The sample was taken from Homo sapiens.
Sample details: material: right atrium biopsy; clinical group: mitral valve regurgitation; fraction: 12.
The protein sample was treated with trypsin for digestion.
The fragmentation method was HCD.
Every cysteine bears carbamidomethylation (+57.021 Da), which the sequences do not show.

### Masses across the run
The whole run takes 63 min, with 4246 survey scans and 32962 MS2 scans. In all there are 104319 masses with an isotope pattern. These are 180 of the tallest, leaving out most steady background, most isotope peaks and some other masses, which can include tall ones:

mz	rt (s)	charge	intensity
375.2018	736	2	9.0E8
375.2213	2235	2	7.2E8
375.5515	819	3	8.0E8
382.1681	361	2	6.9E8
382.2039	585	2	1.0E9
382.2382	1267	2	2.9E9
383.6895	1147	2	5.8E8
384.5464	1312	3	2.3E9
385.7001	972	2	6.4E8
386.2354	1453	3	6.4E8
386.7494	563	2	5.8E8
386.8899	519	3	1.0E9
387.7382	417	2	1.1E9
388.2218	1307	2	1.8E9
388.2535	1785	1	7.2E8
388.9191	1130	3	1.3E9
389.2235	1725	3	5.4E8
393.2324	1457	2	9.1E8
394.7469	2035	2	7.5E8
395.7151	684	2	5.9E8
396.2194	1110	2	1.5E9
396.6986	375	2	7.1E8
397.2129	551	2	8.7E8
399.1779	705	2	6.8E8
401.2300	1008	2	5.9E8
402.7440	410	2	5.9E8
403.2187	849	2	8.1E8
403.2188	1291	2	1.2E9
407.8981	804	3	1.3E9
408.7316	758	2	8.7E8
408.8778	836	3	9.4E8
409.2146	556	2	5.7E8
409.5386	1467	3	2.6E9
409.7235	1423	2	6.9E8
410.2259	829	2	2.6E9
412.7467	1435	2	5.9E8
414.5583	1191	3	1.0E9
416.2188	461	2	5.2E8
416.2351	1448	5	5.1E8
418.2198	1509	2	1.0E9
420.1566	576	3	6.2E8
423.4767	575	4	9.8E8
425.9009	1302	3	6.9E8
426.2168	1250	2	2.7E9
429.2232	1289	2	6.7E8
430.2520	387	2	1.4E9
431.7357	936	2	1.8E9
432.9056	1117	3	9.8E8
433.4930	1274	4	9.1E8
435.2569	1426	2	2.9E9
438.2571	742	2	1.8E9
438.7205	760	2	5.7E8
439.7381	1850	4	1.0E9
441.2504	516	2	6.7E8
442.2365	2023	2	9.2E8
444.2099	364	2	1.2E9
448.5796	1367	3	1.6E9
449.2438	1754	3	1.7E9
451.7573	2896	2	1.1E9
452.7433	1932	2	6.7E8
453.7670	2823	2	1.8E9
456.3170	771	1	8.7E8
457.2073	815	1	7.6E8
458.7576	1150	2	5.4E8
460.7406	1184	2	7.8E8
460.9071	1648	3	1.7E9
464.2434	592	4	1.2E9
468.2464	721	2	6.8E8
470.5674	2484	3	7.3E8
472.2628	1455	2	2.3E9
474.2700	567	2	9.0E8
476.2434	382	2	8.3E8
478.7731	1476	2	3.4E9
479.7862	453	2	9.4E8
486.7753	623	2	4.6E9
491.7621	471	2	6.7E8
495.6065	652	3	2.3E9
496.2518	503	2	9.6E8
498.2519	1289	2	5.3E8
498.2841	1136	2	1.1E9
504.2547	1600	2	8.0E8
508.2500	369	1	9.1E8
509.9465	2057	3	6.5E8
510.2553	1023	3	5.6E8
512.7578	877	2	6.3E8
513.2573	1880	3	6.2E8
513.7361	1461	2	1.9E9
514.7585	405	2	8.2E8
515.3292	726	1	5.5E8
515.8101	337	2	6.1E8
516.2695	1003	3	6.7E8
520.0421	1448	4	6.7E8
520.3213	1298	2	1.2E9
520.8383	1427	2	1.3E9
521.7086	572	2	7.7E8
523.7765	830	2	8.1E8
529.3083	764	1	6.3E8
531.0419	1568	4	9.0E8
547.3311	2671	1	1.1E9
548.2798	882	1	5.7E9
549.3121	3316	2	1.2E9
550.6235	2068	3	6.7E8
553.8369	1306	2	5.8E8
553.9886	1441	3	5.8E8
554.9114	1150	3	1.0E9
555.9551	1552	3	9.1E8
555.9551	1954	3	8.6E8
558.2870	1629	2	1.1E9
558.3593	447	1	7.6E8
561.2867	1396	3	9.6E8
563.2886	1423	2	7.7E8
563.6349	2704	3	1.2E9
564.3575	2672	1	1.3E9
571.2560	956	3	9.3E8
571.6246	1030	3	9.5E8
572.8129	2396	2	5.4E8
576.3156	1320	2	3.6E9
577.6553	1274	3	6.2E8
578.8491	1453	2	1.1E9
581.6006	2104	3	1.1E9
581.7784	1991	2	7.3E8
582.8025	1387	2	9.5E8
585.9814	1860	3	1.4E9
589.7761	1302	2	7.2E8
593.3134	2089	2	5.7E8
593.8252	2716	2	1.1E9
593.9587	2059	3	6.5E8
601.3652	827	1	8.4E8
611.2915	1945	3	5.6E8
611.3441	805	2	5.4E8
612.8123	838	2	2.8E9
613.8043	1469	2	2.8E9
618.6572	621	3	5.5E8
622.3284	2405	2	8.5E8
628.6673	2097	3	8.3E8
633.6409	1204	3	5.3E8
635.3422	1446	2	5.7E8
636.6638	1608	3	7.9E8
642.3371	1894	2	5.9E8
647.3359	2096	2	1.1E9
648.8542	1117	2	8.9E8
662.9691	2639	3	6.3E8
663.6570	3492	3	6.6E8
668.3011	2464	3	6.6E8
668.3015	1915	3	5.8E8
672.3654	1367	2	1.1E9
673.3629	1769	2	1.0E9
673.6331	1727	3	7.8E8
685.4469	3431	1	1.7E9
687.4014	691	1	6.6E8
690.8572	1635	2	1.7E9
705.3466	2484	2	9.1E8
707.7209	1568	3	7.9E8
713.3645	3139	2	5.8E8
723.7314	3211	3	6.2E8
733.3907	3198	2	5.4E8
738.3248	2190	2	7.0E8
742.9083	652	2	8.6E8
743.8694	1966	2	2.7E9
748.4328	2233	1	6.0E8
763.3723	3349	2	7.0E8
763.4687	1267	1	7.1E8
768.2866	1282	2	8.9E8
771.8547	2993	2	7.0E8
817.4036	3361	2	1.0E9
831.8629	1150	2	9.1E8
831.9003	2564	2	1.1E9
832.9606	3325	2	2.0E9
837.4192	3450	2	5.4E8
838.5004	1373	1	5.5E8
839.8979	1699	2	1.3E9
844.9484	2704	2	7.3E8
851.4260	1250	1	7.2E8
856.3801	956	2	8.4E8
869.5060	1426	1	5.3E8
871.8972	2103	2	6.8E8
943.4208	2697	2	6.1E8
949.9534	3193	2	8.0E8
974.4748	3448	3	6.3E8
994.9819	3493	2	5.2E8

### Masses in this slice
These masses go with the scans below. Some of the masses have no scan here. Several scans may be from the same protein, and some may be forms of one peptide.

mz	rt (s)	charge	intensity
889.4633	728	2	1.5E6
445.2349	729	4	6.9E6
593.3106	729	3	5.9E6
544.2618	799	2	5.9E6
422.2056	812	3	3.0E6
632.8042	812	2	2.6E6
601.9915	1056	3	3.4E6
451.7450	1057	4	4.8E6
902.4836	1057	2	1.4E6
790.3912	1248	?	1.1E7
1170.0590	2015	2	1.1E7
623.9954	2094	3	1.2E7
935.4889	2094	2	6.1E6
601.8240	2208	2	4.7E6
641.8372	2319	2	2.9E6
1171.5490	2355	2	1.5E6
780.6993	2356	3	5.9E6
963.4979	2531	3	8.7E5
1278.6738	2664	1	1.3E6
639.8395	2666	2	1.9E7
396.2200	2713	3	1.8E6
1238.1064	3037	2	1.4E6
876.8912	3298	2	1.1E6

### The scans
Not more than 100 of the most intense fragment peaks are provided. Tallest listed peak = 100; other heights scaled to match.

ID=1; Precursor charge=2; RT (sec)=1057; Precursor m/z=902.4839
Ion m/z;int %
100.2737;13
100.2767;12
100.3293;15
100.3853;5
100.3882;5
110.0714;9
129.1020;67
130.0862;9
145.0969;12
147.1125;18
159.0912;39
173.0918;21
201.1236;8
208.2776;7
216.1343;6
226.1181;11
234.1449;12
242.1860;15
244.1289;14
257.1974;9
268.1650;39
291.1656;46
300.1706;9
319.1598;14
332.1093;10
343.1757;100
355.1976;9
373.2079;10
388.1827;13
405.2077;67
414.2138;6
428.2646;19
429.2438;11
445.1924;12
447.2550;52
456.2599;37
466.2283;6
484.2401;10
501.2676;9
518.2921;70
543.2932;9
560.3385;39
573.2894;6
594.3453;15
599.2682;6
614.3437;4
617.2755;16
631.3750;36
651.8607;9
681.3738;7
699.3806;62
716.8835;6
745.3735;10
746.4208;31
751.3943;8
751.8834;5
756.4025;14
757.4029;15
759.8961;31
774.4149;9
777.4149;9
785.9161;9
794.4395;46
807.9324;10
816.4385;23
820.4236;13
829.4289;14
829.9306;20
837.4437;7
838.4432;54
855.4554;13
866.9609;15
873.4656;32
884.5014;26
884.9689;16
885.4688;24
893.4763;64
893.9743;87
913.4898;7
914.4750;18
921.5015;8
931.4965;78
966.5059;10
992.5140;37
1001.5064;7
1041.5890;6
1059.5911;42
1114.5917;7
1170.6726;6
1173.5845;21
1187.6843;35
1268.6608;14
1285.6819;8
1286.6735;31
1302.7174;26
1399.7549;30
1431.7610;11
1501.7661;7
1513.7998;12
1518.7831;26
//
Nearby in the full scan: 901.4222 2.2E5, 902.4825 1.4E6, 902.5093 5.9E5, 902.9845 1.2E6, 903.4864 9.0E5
Top candidate: ATLSEDKKHYILNGSK
Reliability: 99%
Source protein: Complex I assembly factor ACAD9, mitochondrial (ACAD9, Q9H845)
Assigned peaks: imm(H) (110.07); y1-H2O (129.10); y1-NH3 (130.09); a2 (145.10); y1 (147.11); b2 (173.09); LS internal (201.12); y2-H2O (216.13); y2 (234.14); DK internal (244.13); KK internal (257.20); b3-H2O (268.17); y3 (291.17); SED internal (332.11); b4-H2O (355.20); b4 (373.21); y4-NH3 (388.18); y4 (405.21); HYI internal (414.21); LSED internal (445.19); b5-H2O (484.24); y5-NH3 (501.27); y5 (518.29); y10^2 (594.35); b6-H2O (599.27); y6-NH3 (614.34); b6 (617.28); y6 (631.38); y11^2 (651.86); b7 (745.37); b13^2 (757.40); y13^2 (759.90); y7-NH3 (777.41); b14^2 (785.92); y7 (794.44); y14-NH3^2 (807.93); y14^2 (816.44); b15-H2O^2 (820.42); b15^2 (829.43); b15^2 M+1 (829.93); b8-H2O (855.46); y15^2 (866.96); b8 (873.47); prec-H2O^2 (893.48); prec-NH3^2 (893.97); y8-H2O (913.49); y8-NH3 (914.48); y8 (931.50); b9-H2O (992.51); y9-H2O (1041.59); y9 (1059.59); b10 (1173.58); y10 (1187.68); b11-H2O (1268.66); y11-NH3 (1285.68); b11 (1286.67); y11 (1302.72); b12 (1399.75); y12 (1431.76); y13-NH3 (1501.77); b13 (1513.80); y13 (1518.78)

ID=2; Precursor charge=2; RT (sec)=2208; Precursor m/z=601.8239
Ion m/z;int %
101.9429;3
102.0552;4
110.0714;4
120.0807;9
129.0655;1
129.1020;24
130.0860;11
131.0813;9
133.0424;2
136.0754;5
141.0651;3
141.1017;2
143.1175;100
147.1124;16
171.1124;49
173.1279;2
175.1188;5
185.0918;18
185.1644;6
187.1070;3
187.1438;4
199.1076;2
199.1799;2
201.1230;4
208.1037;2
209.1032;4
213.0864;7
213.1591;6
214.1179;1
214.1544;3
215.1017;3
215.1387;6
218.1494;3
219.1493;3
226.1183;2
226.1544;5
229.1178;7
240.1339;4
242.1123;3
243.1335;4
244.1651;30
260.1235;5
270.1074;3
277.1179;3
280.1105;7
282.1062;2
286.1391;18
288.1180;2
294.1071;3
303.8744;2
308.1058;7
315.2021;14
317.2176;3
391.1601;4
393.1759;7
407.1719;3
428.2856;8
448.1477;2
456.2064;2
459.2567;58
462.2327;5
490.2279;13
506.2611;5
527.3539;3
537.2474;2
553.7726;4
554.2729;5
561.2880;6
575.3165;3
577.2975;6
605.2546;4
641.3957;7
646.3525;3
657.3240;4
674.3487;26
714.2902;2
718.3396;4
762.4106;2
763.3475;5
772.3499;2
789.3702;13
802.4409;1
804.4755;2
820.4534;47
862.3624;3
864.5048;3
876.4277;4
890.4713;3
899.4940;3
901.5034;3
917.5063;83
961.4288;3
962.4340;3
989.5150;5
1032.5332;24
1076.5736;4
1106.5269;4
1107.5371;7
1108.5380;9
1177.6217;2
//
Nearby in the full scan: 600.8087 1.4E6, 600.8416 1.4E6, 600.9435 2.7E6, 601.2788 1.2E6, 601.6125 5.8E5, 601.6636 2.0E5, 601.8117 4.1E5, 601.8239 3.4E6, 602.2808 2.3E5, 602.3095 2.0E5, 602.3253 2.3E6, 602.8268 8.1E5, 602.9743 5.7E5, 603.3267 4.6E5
Top candidate: no confident match

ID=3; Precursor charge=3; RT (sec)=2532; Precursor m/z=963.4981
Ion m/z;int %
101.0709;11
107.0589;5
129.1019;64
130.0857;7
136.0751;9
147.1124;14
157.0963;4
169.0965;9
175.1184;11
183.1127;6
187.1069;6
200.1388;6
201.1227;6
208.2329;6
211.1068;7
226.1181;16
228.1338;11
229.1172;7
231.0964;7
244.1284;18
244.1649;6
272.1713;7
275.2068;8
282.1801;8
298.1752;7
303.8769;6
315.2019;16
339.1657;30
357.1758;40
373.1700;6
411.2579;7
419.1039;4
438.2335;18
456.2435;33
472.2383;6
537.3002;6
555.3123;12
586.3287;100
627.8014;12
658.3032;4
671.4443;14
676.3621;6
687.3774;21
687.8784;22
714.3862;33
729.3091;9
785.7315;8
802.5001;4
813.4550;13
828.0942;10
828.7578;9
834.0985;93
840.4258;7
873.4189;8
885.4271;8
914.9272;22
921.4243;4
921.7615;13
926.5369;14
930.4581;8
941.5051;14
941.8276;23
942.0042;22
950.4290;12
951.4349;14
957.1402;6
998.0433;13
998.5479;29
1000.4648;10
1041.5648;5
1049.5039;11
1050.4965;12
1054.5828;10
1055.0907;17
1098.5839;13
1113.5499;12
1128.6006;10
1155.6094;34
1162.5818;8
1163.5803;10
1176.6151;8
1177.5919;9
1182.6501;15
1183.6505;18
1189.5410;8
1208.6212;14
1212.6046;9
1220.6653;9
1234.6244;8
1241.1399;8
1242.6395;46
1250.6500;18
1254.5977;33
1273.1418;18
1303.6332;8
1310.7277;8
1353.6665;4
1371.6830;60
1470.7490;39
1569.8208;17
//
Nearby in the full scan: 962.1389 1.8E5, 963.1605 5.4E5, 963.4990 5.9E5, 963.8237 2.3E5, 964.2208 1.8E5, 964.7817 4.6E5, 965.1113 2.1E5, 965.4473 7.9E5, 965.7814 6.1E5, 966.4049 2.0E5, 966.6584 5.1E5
Top candidate: VSGVECM(+15.99)IIANDATVKGGAYYPVTVKK via the M+2 peak
Reliability: 85%
Source protein: Methylcrotonoyl-CoA carboxylase beta chain, mitochondrial (MCCC2, Q9HCC0)
Assigned peaks: y1-H2O (129.10); y1-NH3 (130.09); imm(Y) (136.08); y1 (147.11); b2-H2O (169.10); b2 (187.11); b3-H2O (226.12); b3 (244.13); y2 (275.21); b5 (472.24); y6 (671.44); y18^2 (941.51); y18^2 M+1 (942.00); y19^2 (998.04); y19^2 M+1 (998.55); y20^2 (1054.58); y20^2 M+1 (1055.09); y11 (1182.65); y11 M+1 (1183.65)

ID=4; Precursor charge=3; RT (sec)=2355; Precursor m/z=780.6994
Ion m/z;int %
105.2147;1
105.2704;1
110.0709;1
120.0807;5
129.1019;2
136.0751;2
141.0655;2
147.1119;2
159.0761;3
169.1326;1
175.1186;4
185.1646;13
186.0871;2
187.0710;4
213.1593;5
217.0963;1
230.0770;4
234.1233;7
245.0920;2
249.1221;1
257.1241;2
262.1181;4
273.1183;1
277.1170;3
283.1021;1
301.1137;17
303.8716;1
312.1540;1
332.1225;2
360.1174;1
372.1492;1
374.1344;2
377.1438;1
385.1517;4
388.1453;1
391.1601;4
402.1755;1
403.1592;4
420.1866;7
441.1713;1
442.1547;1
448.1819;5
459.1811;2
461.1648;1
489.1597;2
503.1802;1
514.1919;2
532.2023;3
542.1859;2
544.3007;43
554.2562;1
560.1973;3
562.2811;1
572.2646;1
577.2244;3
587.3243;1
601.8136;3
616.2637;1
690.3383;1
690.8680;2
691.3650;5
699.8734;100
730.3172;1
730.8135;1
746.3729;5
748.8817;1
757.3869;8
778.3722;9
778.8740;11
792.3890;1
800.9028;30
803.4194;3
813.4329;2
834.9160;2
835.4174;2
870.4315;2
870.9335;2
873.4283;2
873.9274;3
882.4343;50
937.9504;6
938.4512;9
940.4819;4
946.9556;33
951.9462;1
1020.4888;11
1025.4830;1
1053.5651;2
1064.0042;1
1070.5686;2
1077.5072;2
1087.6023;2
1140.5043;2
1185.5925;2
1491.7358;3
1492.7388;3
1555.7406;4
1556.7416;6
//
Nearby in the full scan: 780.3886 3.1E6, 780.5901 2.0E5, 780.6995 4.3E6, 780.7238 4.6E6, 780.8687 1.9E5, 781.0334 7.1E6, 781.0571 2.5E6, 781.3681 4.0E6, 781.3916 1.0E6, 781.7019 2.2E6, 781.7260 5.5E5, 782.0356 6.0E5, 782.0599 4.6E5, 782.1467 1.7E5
Top candidate: ADNFEYSDPVDGSISRNQGLR
Reliability: 99%
Source protein: Phosphoglucomutase-1 (PGM1, P36871)
Assigned peaks: imm(F) (120.08); imm(Y) (136.08); a2 (159.08); y1 (175.12); QG internal (186.09); b2 (187.07); DN internal (230.08); NF-CO internal (234.12); FE-CO internal (249.12); NF internal (262.12); a3 (273.12); FE internal (277.12); b3-H2O (283.10); b3 (301.11); DPV internal (312.15); DNF internal (377.14); NFE internal (391.16); a4 (420.19); b4 (448.18); y10^2 (544.30); b5-NH3 (560.20); b5 (577.22); y5 (587.32); y11^2 (601.81); y13-H2O^2 (690.87); y13-NH3^2 (691.37); y13^2 (699.87); y14^2 (757.39); y15-NH3^2 (792.39); y15^2 (800.90); y7-NH3 (813.43); y16-H2O^2 (873.43); y16-NH3^2 (873.93); y16^2 (882.43); y17-H2O^2 (937.95); y17-NH3^2 (938.45); y17^2 (946.96); y18^2 (1020.49); y10-NH3 (1070.57); y19^2 (1077.51); y10 (1087.60); y11-NH3 (1185.59)

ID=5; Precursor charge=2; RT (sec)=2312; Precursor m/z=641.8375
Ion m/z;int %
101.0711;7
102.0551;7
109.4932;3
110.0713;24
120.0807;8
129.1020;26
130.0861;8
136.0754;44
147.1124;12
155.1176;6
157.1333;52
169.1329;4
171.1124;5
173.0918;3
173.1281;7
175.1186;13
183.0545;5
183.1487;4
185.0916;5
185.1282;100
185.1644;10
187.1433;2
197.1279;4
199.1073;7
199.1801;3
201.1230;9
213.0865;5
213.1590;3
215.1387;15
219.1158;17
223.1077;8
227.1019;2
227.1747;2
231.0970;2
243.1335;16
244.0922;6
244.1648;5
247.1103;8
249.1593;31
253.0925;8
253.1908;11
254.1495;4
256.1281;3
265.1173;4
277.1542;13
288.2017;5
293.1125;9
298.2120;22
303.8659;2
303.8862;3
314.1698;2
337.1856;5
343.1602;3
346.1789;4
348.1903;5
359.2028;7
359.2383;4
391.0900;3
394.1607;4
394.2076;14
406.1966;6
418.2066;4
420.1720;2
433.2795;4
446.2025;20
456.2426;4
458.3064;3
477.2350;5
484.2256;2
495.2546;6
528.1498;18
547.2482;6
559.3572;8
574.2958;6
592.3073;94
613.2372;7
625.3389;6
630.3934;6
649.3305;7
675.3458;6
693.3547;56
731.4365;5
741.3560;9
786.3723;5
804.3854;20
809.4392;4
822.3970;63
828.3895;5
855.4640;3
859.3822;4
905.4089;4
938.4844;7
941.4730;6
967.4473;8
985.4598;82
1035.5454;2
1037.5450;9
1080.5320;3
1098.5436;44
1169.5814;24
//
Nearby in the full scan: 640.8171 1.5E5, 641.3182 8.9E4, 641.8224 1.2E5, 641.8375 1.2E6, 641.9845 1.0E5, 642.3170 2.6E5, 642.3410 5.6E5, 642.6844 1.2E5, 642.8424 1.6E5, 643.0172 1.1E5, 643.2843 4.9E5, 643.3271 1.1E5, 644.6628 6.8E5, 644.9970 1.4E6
Top candidate: IALYETPTGW(+3.99)K
Reliability: 90%
Source protein: Phosphoglucomutase-1 (PGM1, P36871)
Assigned peaks: imm(E) (102.06); y1-H2O (129.10); y1-NH3 (130.09); imm(Y) (136.08); y1 (147.11); a2 (157.13); TP-CO internal (171.11); b2 (185.13); TP internal (199.11); ET-H2O internal (213.09); ET internal (231.10); LY-CO internal (249.16); PTG internal (256.13); YE-CO internal (265.12); LY internal (277.15); YE internal (293.11); b3 (298.21); y2 (337.19); ALY internal (348.19); YET internal (394.16); y3 (394.21); LYE internal (406.20); PTGW(+3.99) internal (446.20); ALYE internal (477.24); y8-H2O^2 (484.23); y4 (495.25); y5-H2O (574.30); y5 (592.31); y6-H2O (675.35); y6 (693.35); y7-H2O (804.39); y7 (822.40); y8-H2O (967.45); y8 (985.46); y9-H2O (1080.53); y9 (1098.54); y10 (1169.58)

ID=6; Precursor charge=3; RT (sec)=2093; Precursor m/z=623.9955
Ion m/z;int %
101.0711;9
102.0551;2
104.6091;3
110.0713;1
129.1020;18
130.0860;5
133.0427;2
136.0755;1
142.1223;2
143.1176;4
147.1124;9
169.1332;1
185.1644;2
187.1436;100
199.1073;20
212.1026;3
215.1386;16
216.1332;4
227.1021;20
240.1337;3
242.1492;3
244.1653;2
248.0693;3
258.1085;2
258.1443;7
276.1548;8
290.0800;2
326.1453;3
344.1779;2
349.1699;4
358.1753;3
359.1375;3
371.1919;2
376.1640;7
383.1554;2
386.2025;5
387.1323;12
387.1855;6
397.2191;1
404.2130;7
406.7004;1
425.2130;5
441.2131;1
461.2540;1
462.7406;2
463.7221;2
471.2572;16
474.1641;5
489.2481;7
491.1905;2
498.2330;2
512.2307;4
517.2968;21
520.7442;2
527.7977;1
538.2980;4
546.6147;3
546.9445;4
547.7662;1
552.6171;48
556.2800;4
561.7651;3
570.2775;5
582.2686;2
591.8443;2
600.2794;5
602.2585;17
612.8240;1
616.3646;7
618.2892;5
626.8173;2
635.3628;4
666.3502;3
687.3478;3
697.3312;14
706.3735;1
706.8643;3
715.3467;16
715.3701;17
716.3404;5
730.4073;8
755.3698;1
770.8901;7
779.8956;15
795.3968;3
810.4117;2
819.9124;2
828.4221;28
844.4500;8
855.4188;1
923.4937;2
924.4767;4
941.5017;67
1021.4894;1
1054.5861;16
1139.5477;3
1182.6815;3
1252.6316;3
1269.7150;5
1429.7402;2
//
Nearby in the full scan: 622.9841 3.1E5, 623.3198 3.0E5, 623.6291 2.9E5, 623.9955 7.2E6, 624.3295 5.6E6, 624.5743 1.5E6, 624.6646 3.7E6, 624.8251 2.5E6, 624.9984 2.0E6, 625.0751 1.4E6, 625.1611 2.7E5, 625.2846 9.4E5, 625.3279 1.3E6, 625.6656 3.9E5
Top candidate: TLPECSKLPNNVLQEK
Reliability: 99%
Source protein: Afamin (AFM, P43652)
Assigned peaks: imm(Q) (101.07); imm(E) (102.06); y1-H2O (129.10); y1-NH3 (130.09); imm(C(cam)) (133.04); y1 (147.11); a2 (187.14); PE-CO internal (199.11); PN internal (212.10); b2 (215.14); SK internal (216.13); PE internal (227.10); LQ internal (242.15); CS internal (248.07); QE internal (258.11); y2-H2O (258.14); y2 (276.15); EC internal (290.08); PNN internal (326.15); LQE internal (371.19); CSK internal (376.16); y3-H2O (386.20); PEC internal (387.13); y3-NH3 (387.19); y3 (404.21); PNNV internal (425.21); y8-NH3^2 (462.74); y8^2 (471.26); PECS internal (474.16); CSKL internal (489.25); y4 (517.30); y9^2 (527.80); PNNVL internal (538.30); y14^3 (552.62); y10^2 (591.84); PECSK internal (602.26); y5 (616.36); y11^2 (635.36); y12-H2O^2 (706.37); y12-NH3^2 (706.86); PECSKL internal (715.35); y12^2 (715.37); y6 (730.41); y13-H2O^2 (770.89); y13^2 (779.90); y14-NH3^2 (819.91); y14^2 (828.42); y7 (844.45); y8-H2O (923.49); y8-NH3 (924.48); y8 (941.50); y9 (1054.59); y10 (1182.68); y11 (1269.72); y12 (1429.74)

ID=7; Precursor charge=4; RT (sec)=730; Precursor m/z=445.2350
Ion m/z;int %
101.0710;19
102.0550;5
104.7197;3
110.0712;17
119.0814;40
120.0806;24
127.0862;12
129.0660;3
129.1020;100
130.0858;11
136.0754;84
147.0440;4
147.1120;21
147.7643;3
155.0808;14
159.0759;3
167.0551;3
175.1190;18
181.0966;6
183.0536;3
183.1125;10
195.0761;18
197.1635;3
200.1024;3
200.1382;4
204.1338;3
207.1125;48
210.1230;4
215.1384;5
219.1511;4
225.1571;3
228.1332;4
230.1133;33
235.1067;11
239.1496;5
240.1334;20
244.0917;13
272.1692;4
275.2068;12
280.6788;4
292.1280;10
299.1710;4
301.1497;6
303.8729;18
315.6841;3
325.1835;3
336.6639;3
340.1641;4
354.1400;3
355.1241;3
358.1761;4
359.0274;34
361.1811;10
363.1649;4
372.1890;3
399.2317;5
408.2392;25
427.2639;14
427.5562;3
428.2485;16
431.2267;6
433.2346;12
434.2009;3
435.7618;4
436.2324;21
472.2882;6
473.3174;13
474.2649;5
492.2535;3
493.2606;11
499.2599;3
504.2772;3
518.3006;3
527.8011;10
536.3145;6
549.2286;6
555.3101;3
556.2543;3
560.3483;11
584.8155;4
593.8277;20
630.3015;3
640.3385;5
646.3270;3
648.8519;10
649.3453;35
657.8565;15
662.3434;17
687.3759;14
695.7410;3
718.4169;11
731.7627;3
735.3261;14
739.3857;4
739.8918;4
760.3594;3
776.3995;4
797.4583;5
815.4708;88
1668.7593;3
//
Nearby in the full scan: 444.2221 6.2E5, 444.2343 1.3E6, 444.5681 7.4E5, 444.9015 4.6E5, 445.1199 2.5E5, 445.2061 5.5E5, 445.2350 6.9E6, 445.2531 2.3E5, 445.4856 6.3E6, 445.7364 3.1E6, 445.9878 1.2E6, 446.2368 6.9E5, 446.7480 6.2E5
Top candidate: TQAYQDQKPGTSGLRK
Reliability: 99%
Source protein: Phosphoglucomutase-1 (PGM1, P36871)
Assigned peaks: imm(Q) (101.07); y1-H2O (129.10); y1-NH3 (130.09); imm(Y) (136.08); y1 (147.11); y3-NH3^2 (200.14); b2 (230.11); y5^2 (280.68); b3 (301.15); QAY internal (363.16); DQK internal (372.19); y8-H2O^2 (399.23); y8^2 (408.24); y9^2 (472.29); y4 (473.32); y13^3 (493.26); y10-NH3^2 (527.80); y10^2 (536.31); y5 (560.35); y11^2 (593.83); y12-H2O^2 (648.85); y12-NH3^2 (649.35); y12^2 (657.86); y7 (718.42); y13^2 (739.39); y13^2 M+1 (739.89); y8-H2O (797.46); y8 (815.47)

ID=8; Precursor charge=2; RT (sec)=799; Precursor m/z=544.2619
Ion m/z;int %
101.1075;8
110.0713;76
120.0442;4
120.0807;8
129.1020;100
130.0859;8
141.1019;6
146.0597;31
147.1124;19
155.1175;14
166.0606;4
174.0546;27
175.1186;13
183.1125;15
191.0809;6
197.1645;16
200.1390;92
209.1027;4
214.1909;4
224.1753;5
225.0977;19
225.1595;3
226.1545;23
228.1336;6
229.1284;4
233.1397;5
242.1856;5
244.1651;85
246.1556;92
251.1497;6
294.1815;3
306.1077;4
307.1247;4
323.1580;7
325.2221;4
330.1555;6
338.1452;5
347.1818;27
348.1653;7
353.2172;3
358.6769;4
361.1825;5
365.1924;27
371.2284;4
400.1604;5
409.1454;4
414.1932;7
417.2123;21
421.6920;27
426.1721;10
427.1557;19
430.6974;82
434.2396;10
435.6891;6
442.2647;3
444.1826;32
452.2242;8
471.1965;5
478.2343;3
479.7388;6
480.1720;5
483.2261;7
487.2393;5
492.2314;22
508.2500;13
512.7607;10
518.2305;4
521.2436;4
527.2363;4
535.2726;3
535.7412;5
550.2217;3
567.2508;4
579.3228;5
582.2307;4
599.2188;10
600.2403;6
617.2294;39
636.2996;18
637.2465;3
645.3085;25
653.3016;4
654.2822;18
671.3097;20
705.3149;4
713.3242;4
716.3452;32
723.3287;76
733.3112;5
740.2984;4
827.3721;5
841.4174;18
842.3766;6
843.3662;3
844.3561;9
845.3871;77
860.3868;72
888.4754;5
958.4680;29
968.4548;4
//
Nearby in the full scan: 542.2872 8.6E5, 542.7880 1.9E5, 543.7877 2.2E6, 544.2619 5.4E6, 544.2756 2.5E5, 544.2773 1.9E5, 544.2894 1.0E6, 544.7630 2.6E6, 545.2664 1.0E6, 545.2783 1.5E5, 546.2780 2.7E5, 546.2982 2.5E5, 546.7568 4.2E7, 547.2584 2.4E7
Top candidate: NIHSSDW(+3.99)PK
Reliability: 90%
Source protein: RNA transcription, translation and transport factor protein (RTRAF, Q9Y224)
Assigned peaks: imm(K) (101.11); imm(H) (110.07); y1-H2O (129.10); y1-NH3 (130.09); y1 (147.11); a2 (200.14); HS internal (225.10); y2-H2O (226.15); b2 (228.13); y2 (244.17); IH internal (251.15); DW(+3.99) internal (306.11); b3-H2O (347.18); b3-NH3 (348.17); b3 (365.19); y3-NH3 (417.21); y7-H2O^2 (421.69); HSSD internal (427.16); y7^2 (430.70); y3 (434.24); b4 (452.22); y8-H2O^2 (478.23); SSDW(+3.99) internal (480.17); y8^2 (487.24); b5-H2O (521.24); y5 (636.30); b6 (654.28); y6-H2O (705.31); y6 (723.33); y7-H2O (842.38); y7-NH3 (843.37); b7 (844.36); y7 (860.39)

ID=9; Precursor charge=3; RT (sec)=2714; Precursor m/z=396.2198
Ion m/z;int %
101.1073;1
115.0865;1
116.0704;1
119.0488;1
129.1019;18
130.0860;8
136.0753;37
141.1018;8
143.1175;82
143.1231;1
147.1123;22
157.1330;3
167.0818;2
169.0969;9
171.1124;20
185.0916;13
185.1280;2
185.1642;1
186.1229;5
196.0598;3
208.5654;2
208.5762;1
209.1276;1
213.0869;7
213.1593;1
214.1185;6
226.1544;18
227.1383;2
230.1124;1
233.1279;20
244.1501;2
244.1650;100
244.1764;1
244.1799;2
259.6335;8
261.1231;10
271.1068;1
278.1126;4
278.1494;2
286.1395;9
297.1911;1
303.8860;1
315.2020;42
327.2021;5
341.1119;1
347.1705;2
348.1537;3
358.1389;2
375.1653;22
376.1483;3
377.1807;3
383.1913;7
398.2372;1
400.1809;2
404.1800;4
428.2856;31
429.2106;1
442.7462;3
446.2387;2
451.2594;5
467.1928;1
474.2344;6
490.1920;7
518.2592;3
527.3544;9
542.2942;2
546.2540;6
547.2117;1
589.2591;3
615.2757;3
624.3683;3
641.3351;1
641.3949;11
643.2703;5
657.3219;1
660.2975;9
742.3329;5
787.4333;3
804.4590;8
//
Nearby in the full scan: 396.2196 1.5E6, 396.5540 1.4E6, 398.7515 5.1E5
Top candidate: GLDPYNVLAPK
Reliability: 99%
Source protein: Cytochrome c oxidase subunit 5B, mitochondrial (COX5B, P10606)
Assigned peaks: imm(K) (101.11); y1-H2O (129.10); y1-NH3 (130.09); imm(Y) (136.08); AP-CO internal (141.10); a2 (143.12); y1 (147.11); LA-CO internal (157.13); AP internal (169.10); b2 (171.11); DP-CO internal (185.09); LA internal (185.13); VL-CO internal (185.16); NV-CO internal (186.12); DP internal (213.09); VL internal (213.16); NV internal (214.12); y2-H2O (226.15); y2-NH3 (227.14); PY-CO internal (233.13); y2 (244.17); PY internal (261.12); YN internal (278.11); b3 (286.14); y3-H2O (297.19); y3 (315.20); NVL internal (327.20); PYN internal (375.17); DPY internal (376.15); YNV internal (377.18); b4 (383.19); NVLA internal (398.24); y4 (428.29); y8-NH3^2 (442.75); y8^2 (451.26); PYNV internal (474.23); DPYN internal (490.19); a5 (518.26); y5 (527.35); b5 (546.25); y6-NH3 (624.37); y6 (641.39); b6-NH3 (643.27); b6 (660.30); b7-NH3 (742.33); y7-NH3 (787.43); y7 (804.46)

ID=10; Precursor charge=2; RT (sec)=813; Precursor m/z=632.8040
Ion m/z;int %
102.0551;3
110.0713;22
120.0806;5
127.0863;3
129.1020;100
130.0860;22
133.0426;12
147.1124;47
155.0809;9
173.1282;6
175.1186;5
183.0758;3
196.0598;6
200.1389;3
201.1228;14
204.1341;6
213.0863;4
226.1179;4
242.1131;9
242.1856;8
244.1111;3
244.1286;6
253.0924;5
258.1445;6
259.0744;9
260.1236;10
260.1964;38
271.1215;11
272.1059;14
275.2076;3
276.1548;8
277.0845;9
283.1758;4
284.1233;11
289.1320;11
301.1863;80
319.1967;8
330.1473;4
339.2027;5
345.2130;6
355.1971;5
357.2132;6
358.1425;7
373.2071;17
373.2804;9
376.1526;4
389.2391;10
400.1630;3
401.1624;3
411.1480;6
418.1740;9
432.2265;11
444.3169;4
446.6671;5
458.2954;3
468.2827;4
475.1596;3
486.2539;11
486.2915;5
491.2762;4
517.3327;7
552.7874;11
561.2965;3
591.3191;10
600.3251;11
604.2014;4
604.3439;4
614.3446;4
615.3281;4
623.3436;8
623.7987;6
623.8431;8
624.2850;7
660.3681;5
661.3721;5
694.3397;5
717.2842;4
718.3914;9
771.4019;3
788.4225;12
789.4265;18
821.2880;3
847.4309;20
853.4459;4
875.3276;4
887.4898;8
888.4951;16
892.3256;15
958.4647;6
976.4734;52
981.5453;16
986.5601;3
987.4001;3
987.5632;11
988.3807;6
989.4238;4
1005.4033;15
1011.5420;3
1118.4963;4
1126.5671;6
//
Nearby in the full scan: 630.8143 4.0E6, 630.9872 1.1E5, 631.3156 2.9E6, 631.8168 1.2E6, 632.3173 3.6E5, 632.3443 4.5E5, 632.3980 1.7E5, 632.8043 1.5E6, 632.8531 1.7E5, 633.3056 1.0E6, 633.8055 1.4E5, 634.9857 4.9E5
Top candidate: CKEENCAILK
Reliability: 99%
Source protein: Thimet oligopeptidase (THOP1, P52888)
Assigned peaks: imm(E) (102.06); y1-H2O (129.10); y1-NH3 (130.09); a1 (133.04); y1 (147.11); y2-H2O (242.19); y2 (260.20); b2-H2O (271.12); b2-NH3 (272.11); b2 (289.13); y3 (373.28); b3-H2O (400.16); b6^2 (411.15); b3 (418.17); y4 (444.32); b7^2 (446.67); ENCA internal (475.16); y9^2 (552.79); y5 (604.34); prec-H2O^2 (623.80); prec-NH3^2 (624.29); y6 (718.39); b6 (821.29); y7 (847.43); b7 (892.33); y8-H2O (958.46); y8 (976.47); b8-H2O (987.40); b8-NH3 (988.38); b8 (1005.40); b9 (1118.50)

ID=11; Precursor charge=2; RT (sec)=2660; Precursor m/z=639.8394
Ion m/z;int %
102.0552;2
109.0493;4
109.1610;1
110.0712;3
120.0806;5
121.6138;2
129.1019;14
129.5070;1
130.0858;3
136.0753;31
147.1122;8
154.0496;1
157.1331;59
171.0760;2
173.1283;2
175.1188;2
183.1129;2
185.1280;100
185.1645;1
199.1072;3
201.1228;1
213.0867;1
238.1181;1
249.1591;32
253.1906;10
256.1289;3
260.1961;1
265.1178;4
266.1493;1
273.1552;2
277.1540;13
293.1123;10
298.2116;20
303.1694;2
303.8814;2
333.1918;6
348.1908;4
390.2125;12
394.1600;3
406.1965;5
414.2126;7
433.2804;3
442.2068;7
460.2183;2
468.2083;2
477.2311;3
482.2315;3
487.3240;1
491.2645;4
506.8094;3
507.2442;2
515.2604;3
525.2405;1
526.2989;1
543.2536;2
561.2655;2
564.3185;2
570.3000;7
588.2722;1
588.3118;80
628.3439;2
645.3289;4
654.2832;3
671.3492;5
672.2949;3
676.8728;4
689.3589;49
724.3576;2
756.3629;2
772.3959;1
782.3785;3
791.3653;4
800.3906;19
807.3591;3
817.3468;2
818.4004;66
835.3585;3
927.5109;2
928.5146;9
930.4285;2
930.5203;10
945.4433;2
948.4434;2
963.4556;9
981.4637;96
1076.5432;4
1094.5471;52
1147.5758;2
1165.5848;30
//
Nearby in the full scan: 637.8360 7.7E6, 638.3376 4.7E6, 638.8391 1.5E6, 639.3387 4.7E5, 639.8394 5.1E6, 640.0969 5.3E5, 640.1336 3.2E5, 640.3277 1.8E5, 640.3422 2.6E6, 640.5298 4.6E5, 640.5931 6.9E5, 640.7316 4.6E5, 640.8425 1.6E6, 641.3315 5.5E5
Compared with scan 5, the neutral mass is about 4.00 Da lighter. Recurring here: that scan's b2, b3 and y1. Moved by the same mass: scan 5's y2 to 333.19, y3 to 390.21, y4 to 491.26, y5 to 588.31, y6 to 689.36.
Top candidate: IALYETPTGWK
Reliability: 99%
Source protein: Phosphoglucomutase-1 (PGM1, P36871)
Assigned peaks: imm(E) (102.06); y1-H2O (129.10); y1-NH3 (130.09); imm(Y) (136.08); y1 (147.11); a2 (157.13); b2 (185.13); TP internal (199.11); PTG-H2O internal (238.12); LY-CO internal (249.16); PTG internal (256.13); YE-CO internal (265.12); LY internal (277.15); YE internal (293.11); b3 (298.21); y2 (333.19); ALY internal (348.19); y3 (390.21); YET internal (394.16); LYE internal (406.20); PTGW internal (442.21); ALYE internal (477.23); y8-H2O^2 (482.23); y4 (491.26); LYET internal (507.24); y5-H2O (570.30); y5 (588.31); y6-H2O (671.35); y6 (689.36); y7-H2O (800.39); y7 (818.40); y8-H2O (963.46); y8 (981.46); y9-H2O (1076.54); y9 (1094.55); y10-H2O (1147.58); y10 (1165.58)

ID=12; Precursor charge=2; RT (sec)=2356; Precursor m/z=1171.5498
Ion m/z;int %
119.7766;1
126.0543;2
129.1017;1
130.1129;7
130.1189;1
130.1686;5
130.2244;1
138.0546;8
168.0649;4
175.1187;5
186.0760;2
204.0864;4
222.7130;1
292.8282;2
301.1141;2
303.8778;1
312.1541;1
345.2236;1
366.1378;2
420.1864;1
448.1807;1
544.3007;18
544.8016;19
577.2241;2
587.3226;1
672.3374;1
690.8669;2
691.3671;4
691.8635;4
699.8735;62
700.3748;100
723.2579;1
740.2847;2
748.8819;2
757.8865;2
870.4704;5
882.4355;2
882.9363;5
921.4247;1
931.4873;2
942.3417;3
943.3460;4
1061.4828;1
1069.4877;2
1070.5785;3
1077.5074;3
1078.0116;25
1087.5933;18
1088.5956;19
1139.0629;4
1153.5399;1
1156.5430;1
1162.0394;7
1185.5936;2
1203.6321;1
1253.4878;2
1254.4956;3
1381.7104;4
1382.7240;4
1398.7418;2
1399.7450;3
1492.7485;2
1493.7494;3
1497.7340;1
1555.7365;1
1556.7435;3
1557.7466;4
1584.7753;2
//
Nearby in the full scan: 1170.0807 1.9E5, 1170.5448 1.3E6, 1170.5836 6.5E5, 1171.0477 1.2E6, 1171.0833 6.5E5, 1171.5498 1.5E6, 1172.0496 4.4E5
Top candidate: ADNFEYSDPVDGSISRNQGLR via the M+2 peak
Reliability: 99%
Source protein: Phosphoglucomutase-1 (PGM1, P36871)
Assigned peaks: y1 (175.12); b3 (301.11); DPV internal (312.15); y3 (345.22); a4 (420.19); b4 (448.18); y10^2 (544.30); y10^2 M+1 (544.80); b5 (577.22); y5 (587.32); y13-H2O^2 (690.87); y13-NH3^2 (691.37); y13-NH3^2 M+1 (691.86); y13^2 (699.87); y13^2 M+1 (700.37); b6-NH3 (723.26); b6 (740.28); y16^2 (882.44); y16^2 M+1 (882.94); b8 (942.34); b8 M+1 (943.35); y19^2 (1077.51); y19^2 M+1 (1078.01); y10 (1087.59); y10 M+1 (1088.60); prec-NH3^2 (1162.04); y11-NH3 (1185.59); b11 (1253.49); b11 M+1 (1254.50); y13-NH3 (1381.71); y13-NH3 M+1 (1382.72); y13 (1398.74); y13 M+1 (1399.75)

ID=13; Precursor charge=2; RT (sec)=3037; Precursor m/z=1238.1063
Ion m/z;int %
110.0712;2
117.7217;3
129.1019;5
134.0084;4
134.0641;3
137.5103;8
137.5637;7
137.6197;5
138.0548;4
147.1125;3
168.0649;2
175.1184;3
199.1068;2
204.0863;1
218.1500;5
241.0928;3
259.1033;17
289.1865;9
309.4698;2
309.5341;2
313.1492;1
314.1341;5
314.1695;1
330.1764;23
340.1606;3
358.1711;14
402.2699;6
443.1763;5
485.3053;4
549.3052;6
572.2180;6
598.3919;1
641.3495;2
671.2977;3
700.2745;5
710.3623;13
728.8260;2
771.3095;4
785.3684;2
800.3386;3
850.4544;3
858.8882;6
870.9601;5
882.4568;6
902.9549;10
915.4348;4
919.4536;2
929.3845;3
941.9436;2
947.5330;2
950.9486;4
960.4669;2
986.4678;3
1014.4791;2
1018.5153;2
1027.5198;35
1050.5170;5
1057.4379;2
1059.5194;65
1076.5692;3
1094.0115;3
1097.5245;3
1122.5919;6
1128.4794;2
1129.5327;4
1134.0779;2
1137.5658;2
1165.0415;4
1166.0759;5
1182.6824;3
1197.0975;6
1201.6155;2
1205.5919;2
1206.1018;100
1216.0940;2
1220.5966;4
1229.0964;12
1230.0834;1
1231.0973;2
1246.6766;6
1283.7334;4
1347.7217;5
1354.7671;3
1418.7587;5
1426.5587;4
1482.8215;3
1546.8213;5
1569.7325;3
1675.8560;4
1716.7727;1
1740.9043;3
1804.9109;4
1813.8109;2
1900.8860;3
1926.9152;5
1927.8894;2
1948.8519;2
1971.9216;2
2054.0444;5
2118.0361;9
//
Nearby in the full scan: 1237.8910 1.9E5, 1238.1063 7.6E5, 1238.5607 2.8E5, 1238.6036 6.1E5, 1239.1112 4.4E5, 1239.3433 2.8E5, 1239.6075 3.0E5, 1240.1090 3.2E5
Top candidate: SGGGVPTDEEQATGLEREIM(+15.99)LAAK
Reliability: 99%
Source protein: Cytochrome c oxidase subunit 5B, mitochondrial (COX5B, P10606)
Assigned peaks: y1-H2O (129.10); y1 (147.11); y2 (218.15); b4-H2O (241.09); b4 (259.10); y3 (289.19); PTD internal (314.13); a5 (330.18); b5-H2O (340.16); b5 (358.17); y4 (402.27); PTDE internal (443.18); y5-CH4SO (485.31); y5 (549.31); PTDEE internal (572.22); y6-CH4SO (598.39); b8 (671.30); PTDEEQ internal (700.27); b9 (800.34); y16-CH4SO^2 (870.96); y16^2 (902.95); b10 (929.38); y8 (947.53); y17^2 (960.47); y19-CH4SO^2 (1027.52); y19-H2O^2 (1050.52); b11 (1057.44); y19^2 (1059.52); y9 (1076.57); b21^2 (1094.01); b12 (1128.48); b22^2 (1129.53); y22-CH4SO^2 (1134.08); y21^2 (1137.57); b23^2 (1165.04); y22^2 (1166.08); y11-CH4SO (1182.68); prec-CH4SO^2 (1206.10); prec-H2O^2 (1229.10); y11 (1246.68); y12-CH4SO (1283.73); y12 (1347.72); y13-CH4SO (1354.77); y13 (1418.76); y14-CH4SO (1482.82); y14 (1546.82); y15 (1675.86); y16-CH4SO (1740.90); y16 (1804.91); b18 (1813.81); b19 (1926.92); y19-CH4SO (2054.04); y19 (2118.04)

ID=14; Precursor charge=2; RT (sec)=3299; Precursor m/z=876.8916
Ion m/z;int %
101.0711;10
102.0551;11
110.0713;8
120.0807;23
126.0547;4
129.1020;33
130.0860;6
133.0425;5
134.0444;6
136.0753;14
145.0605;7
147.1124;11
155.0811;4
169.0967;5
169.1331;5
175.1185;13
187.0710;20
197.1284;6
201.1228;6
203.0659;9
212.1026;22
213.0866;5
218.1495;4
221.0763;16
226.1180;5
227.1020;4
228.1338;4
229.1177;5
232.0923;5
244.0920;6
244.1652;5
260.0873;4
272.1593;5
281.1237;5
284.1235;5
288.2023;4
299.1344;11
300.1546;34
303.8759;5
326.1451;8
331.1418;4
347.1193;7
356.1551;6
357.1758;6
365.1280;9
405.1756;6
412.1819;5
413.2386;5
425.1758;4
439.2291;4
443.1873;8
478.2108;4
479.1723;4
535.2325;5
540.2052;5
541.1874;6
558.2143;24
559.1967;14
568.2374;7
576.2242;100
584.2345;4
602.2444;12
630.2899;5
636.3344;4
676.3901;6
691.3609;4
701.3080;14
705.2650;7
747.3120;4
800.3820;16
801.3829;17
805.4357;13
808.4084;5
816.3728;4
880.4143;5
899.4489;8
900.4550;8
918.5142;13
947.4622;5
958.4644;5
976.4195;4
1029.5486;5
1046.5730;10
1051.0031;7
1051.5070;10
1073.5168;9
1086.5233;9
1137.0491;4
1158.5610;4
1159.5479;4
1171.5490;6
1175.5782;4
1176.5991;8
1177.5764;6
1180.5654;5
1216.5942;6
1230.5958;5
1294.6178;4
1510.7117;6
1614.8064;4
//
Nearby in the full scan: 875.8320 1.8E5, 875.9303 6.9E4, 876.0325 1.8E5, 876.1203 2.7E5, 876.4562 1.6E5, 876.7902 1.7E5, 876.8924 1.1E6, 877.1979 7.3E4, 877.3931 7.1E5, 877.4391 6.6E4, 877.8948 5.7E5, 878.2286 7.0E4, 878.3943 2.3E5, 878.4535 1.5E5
Top candidate: GELLGCFGLTEPNSGSD
Reliability: 99%
Source protein: Glutaryl-CoA dehydrogenase, mitochondrial (GCDH, Q92947)
Assigned peaks: imm(E) (102.06); imm(F) (120.08); imm(C(cam)) (133.04); y1 (134.04); b2 (187.07); y2-H2O (203.07); y2 (221.08); SGS internal (232.09); y3-H2O (260.09); a3 (272.16); PNS-H2O internal (281.12); PNS internal (299.13); b3 (300.15); LGC internal (331.14); y4-H2O (347.12); PNSG internal (356.16); y4 (365.13); b4 (413.24); PNSGS internal (443.19); LGCF internal (478.21); y5 (479.17); y6-H2O (558.21); y6-NH3 (559.20); y6 (576.22); b6 (630.29); y7 (705.27); b8-H2O (816.37); b9 (947.46); y10 (976.42); b11-H2O (1159.55)

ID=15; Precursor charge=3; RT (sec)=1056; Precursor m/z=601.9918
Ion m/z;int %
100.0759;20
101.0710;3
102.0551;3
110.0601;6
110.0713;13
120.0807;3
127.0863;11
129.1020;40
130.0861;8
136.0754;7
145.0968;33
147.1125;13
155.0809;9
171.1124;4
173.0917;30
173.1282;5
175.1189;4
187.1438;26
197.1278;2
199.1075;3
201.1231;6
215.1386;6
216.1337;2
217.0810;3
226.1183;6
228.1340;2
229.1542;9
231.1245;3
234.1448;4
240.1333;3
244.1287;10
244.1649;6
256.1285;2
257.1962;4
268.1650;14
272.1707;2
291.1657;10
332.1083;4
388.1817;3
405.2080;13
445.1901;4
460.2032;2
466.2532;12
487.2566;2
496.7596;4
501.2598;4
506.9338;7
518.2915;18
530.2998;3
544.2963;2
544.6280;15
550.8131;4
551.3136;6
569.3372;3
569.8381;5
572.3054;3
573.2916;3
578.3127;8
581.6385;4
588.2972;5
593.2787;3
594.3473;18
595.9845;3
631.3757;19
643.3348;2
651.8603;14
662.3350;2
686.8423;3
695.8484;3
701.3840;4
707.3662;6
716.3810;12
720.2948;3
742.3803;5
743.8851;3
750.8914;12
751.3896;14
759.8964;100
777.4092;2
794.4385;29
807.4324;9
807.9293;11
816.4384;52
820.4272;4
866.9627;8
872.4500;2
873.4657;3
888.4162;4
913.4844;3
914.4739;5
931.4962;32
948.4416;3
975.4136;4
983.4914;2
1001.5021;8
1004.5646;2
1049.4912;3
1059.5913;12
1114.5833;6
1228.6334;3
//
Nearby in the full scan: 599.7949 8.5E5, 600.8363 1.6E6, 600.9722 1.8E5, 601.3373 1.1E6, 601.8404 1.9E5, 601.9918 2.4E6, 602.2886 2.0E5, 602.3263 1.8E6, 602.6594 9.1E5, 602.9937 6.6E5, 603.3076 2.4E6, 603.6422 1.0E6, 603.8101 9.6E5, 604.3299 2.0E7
The same neutral mass as scan 1, in a different charge state and at about the same time. The peaks in common include that scan's y7, y8, y9, y10^2, y11^2, y13^2, y14^2 and y15^2.
Top candidate: ATLSEDKKHYILNGSK
Reliability: 99%
Source protein: Complex I assembly factor ACAD9, mitochondrial (ACAD9, Q9H845)
Assigned peaks: imm(E) (102.06); imm(H) (110.07); y1-H2O (129.10); y1-NH3 (130.09); imm(Y) (136.08); a2 (145.10); y1 (147.11); b2-H2O (155.08); b2 (173.09); LS-CO internal (173.13); TL-CO internal (187.14); TL-H2O internal (197.13); LS internal (201.12); TL internal (215.14); y2-H2O (216.13); SE internal (217.08); LN internal (228.13); y2 (234.14); DK internal (244.13); KK internal (257.20); b3-H2O (268.17); y3 (291.17); SED internal (332.11); y4-NH3 (388.18); y4 (405.21); LSED internal (445.19); SEDK internal (460.20); y8^2 (466.25); b9-H2O^2 (496.76); y13^3 (506.93); y5 (518.29); y9^2 (530.30); y14^3 (544.63); y15^3 (578.31); y10^2 (594.35); prec-H2O^3 (595.98); y6 (631.38); y11^2 (651.86); y12^2 (716.38); y13-H2O^2 (750.89); y13-NH3^2 (751.39); y13^2 (759.90); y7-NH3 (777.41); y7 (794.44); y14-H2O^2 (807.43); y14-NH3^2 (807.93); y14^2 (816.44); b15-H2O^2 (820.43); y15^2 (866.96); b8 (873.47); y8-H2O (913.48); y8-NH3 (914.47); y8 (931.50); y9 (1059.59)

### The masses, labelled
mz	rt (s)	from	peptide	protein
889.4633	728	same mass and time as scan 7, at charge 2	TQAYQDQKPGTSGLRK	PGM1
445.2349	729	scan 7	TQAYQDQKPGTSGLRK	PGM1
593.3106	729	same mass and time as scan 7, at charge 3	TQAYQDQKPGTSGLRK	PGM1
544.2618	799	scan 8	NIHSSDW(+3.99)PK	RTRAF
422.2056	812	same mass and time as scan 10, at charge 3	CKEENCAILK	THOP1
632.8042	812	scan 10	CKEENCAILK	THOP1
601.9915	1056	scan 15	ATLSEDKKHYILNGSK	ACAD9
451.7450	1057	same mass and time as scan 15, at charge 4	ATLSEDKKHYILNGSK	ACAD9
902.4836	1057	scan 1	ATLSEDKKHYILNGSK	ACAD9
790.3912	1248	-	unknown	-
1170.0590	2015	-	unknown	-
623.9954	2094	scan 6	TLPECSKLPNNVLQEK	AFM
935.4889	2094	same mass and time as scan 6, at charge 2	TLPECSKLPNNVLQEK	AFM
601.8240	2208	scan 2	unknown	-
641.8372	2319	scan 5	IALYETPTGW(+3.99)K	PGM1
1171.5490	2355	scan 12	ADNFEYSDPVDGSISRNQGLR via the M+2 peak	PGM1
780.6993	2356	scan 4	ADNFEYSDPVDGSISRNQGLR	PGM1
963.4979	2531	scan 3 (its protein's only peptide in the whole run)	VSGVECM(+15.99)IIANDATVKGGAYYPVTVKK via the M+2 peak	MCCC2 (rests on one peptide)
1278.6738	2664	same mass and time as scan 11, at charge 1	IALYETPTGWK	PGM1
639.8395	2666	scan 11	IALYETPTGWK	PGM1
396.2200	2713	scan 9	GLDPYNVLAPK	COX5B
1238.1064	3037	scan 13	SGGGVPTDEEQATGLEREIM(+15.99)LAAK	COX5B
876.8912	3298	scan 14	GELLGCFGLTEPNSGSD	GCDH

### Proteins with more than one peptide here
- Scans 4, 5, 7, 11 and 12: 3 peptides of Phosphoglucomutase-1 (PGM1, P36871). These scans cover residues 9-24, 350-360 and 471-491 of its 562 residues.
- Scans 9 and 13: 2 peptides of Cytochrome c oxidase subunit 5B, mitochondrial (COX5B, P10606). These scans cover residues 33-56 and 58-68 of its 129 residues.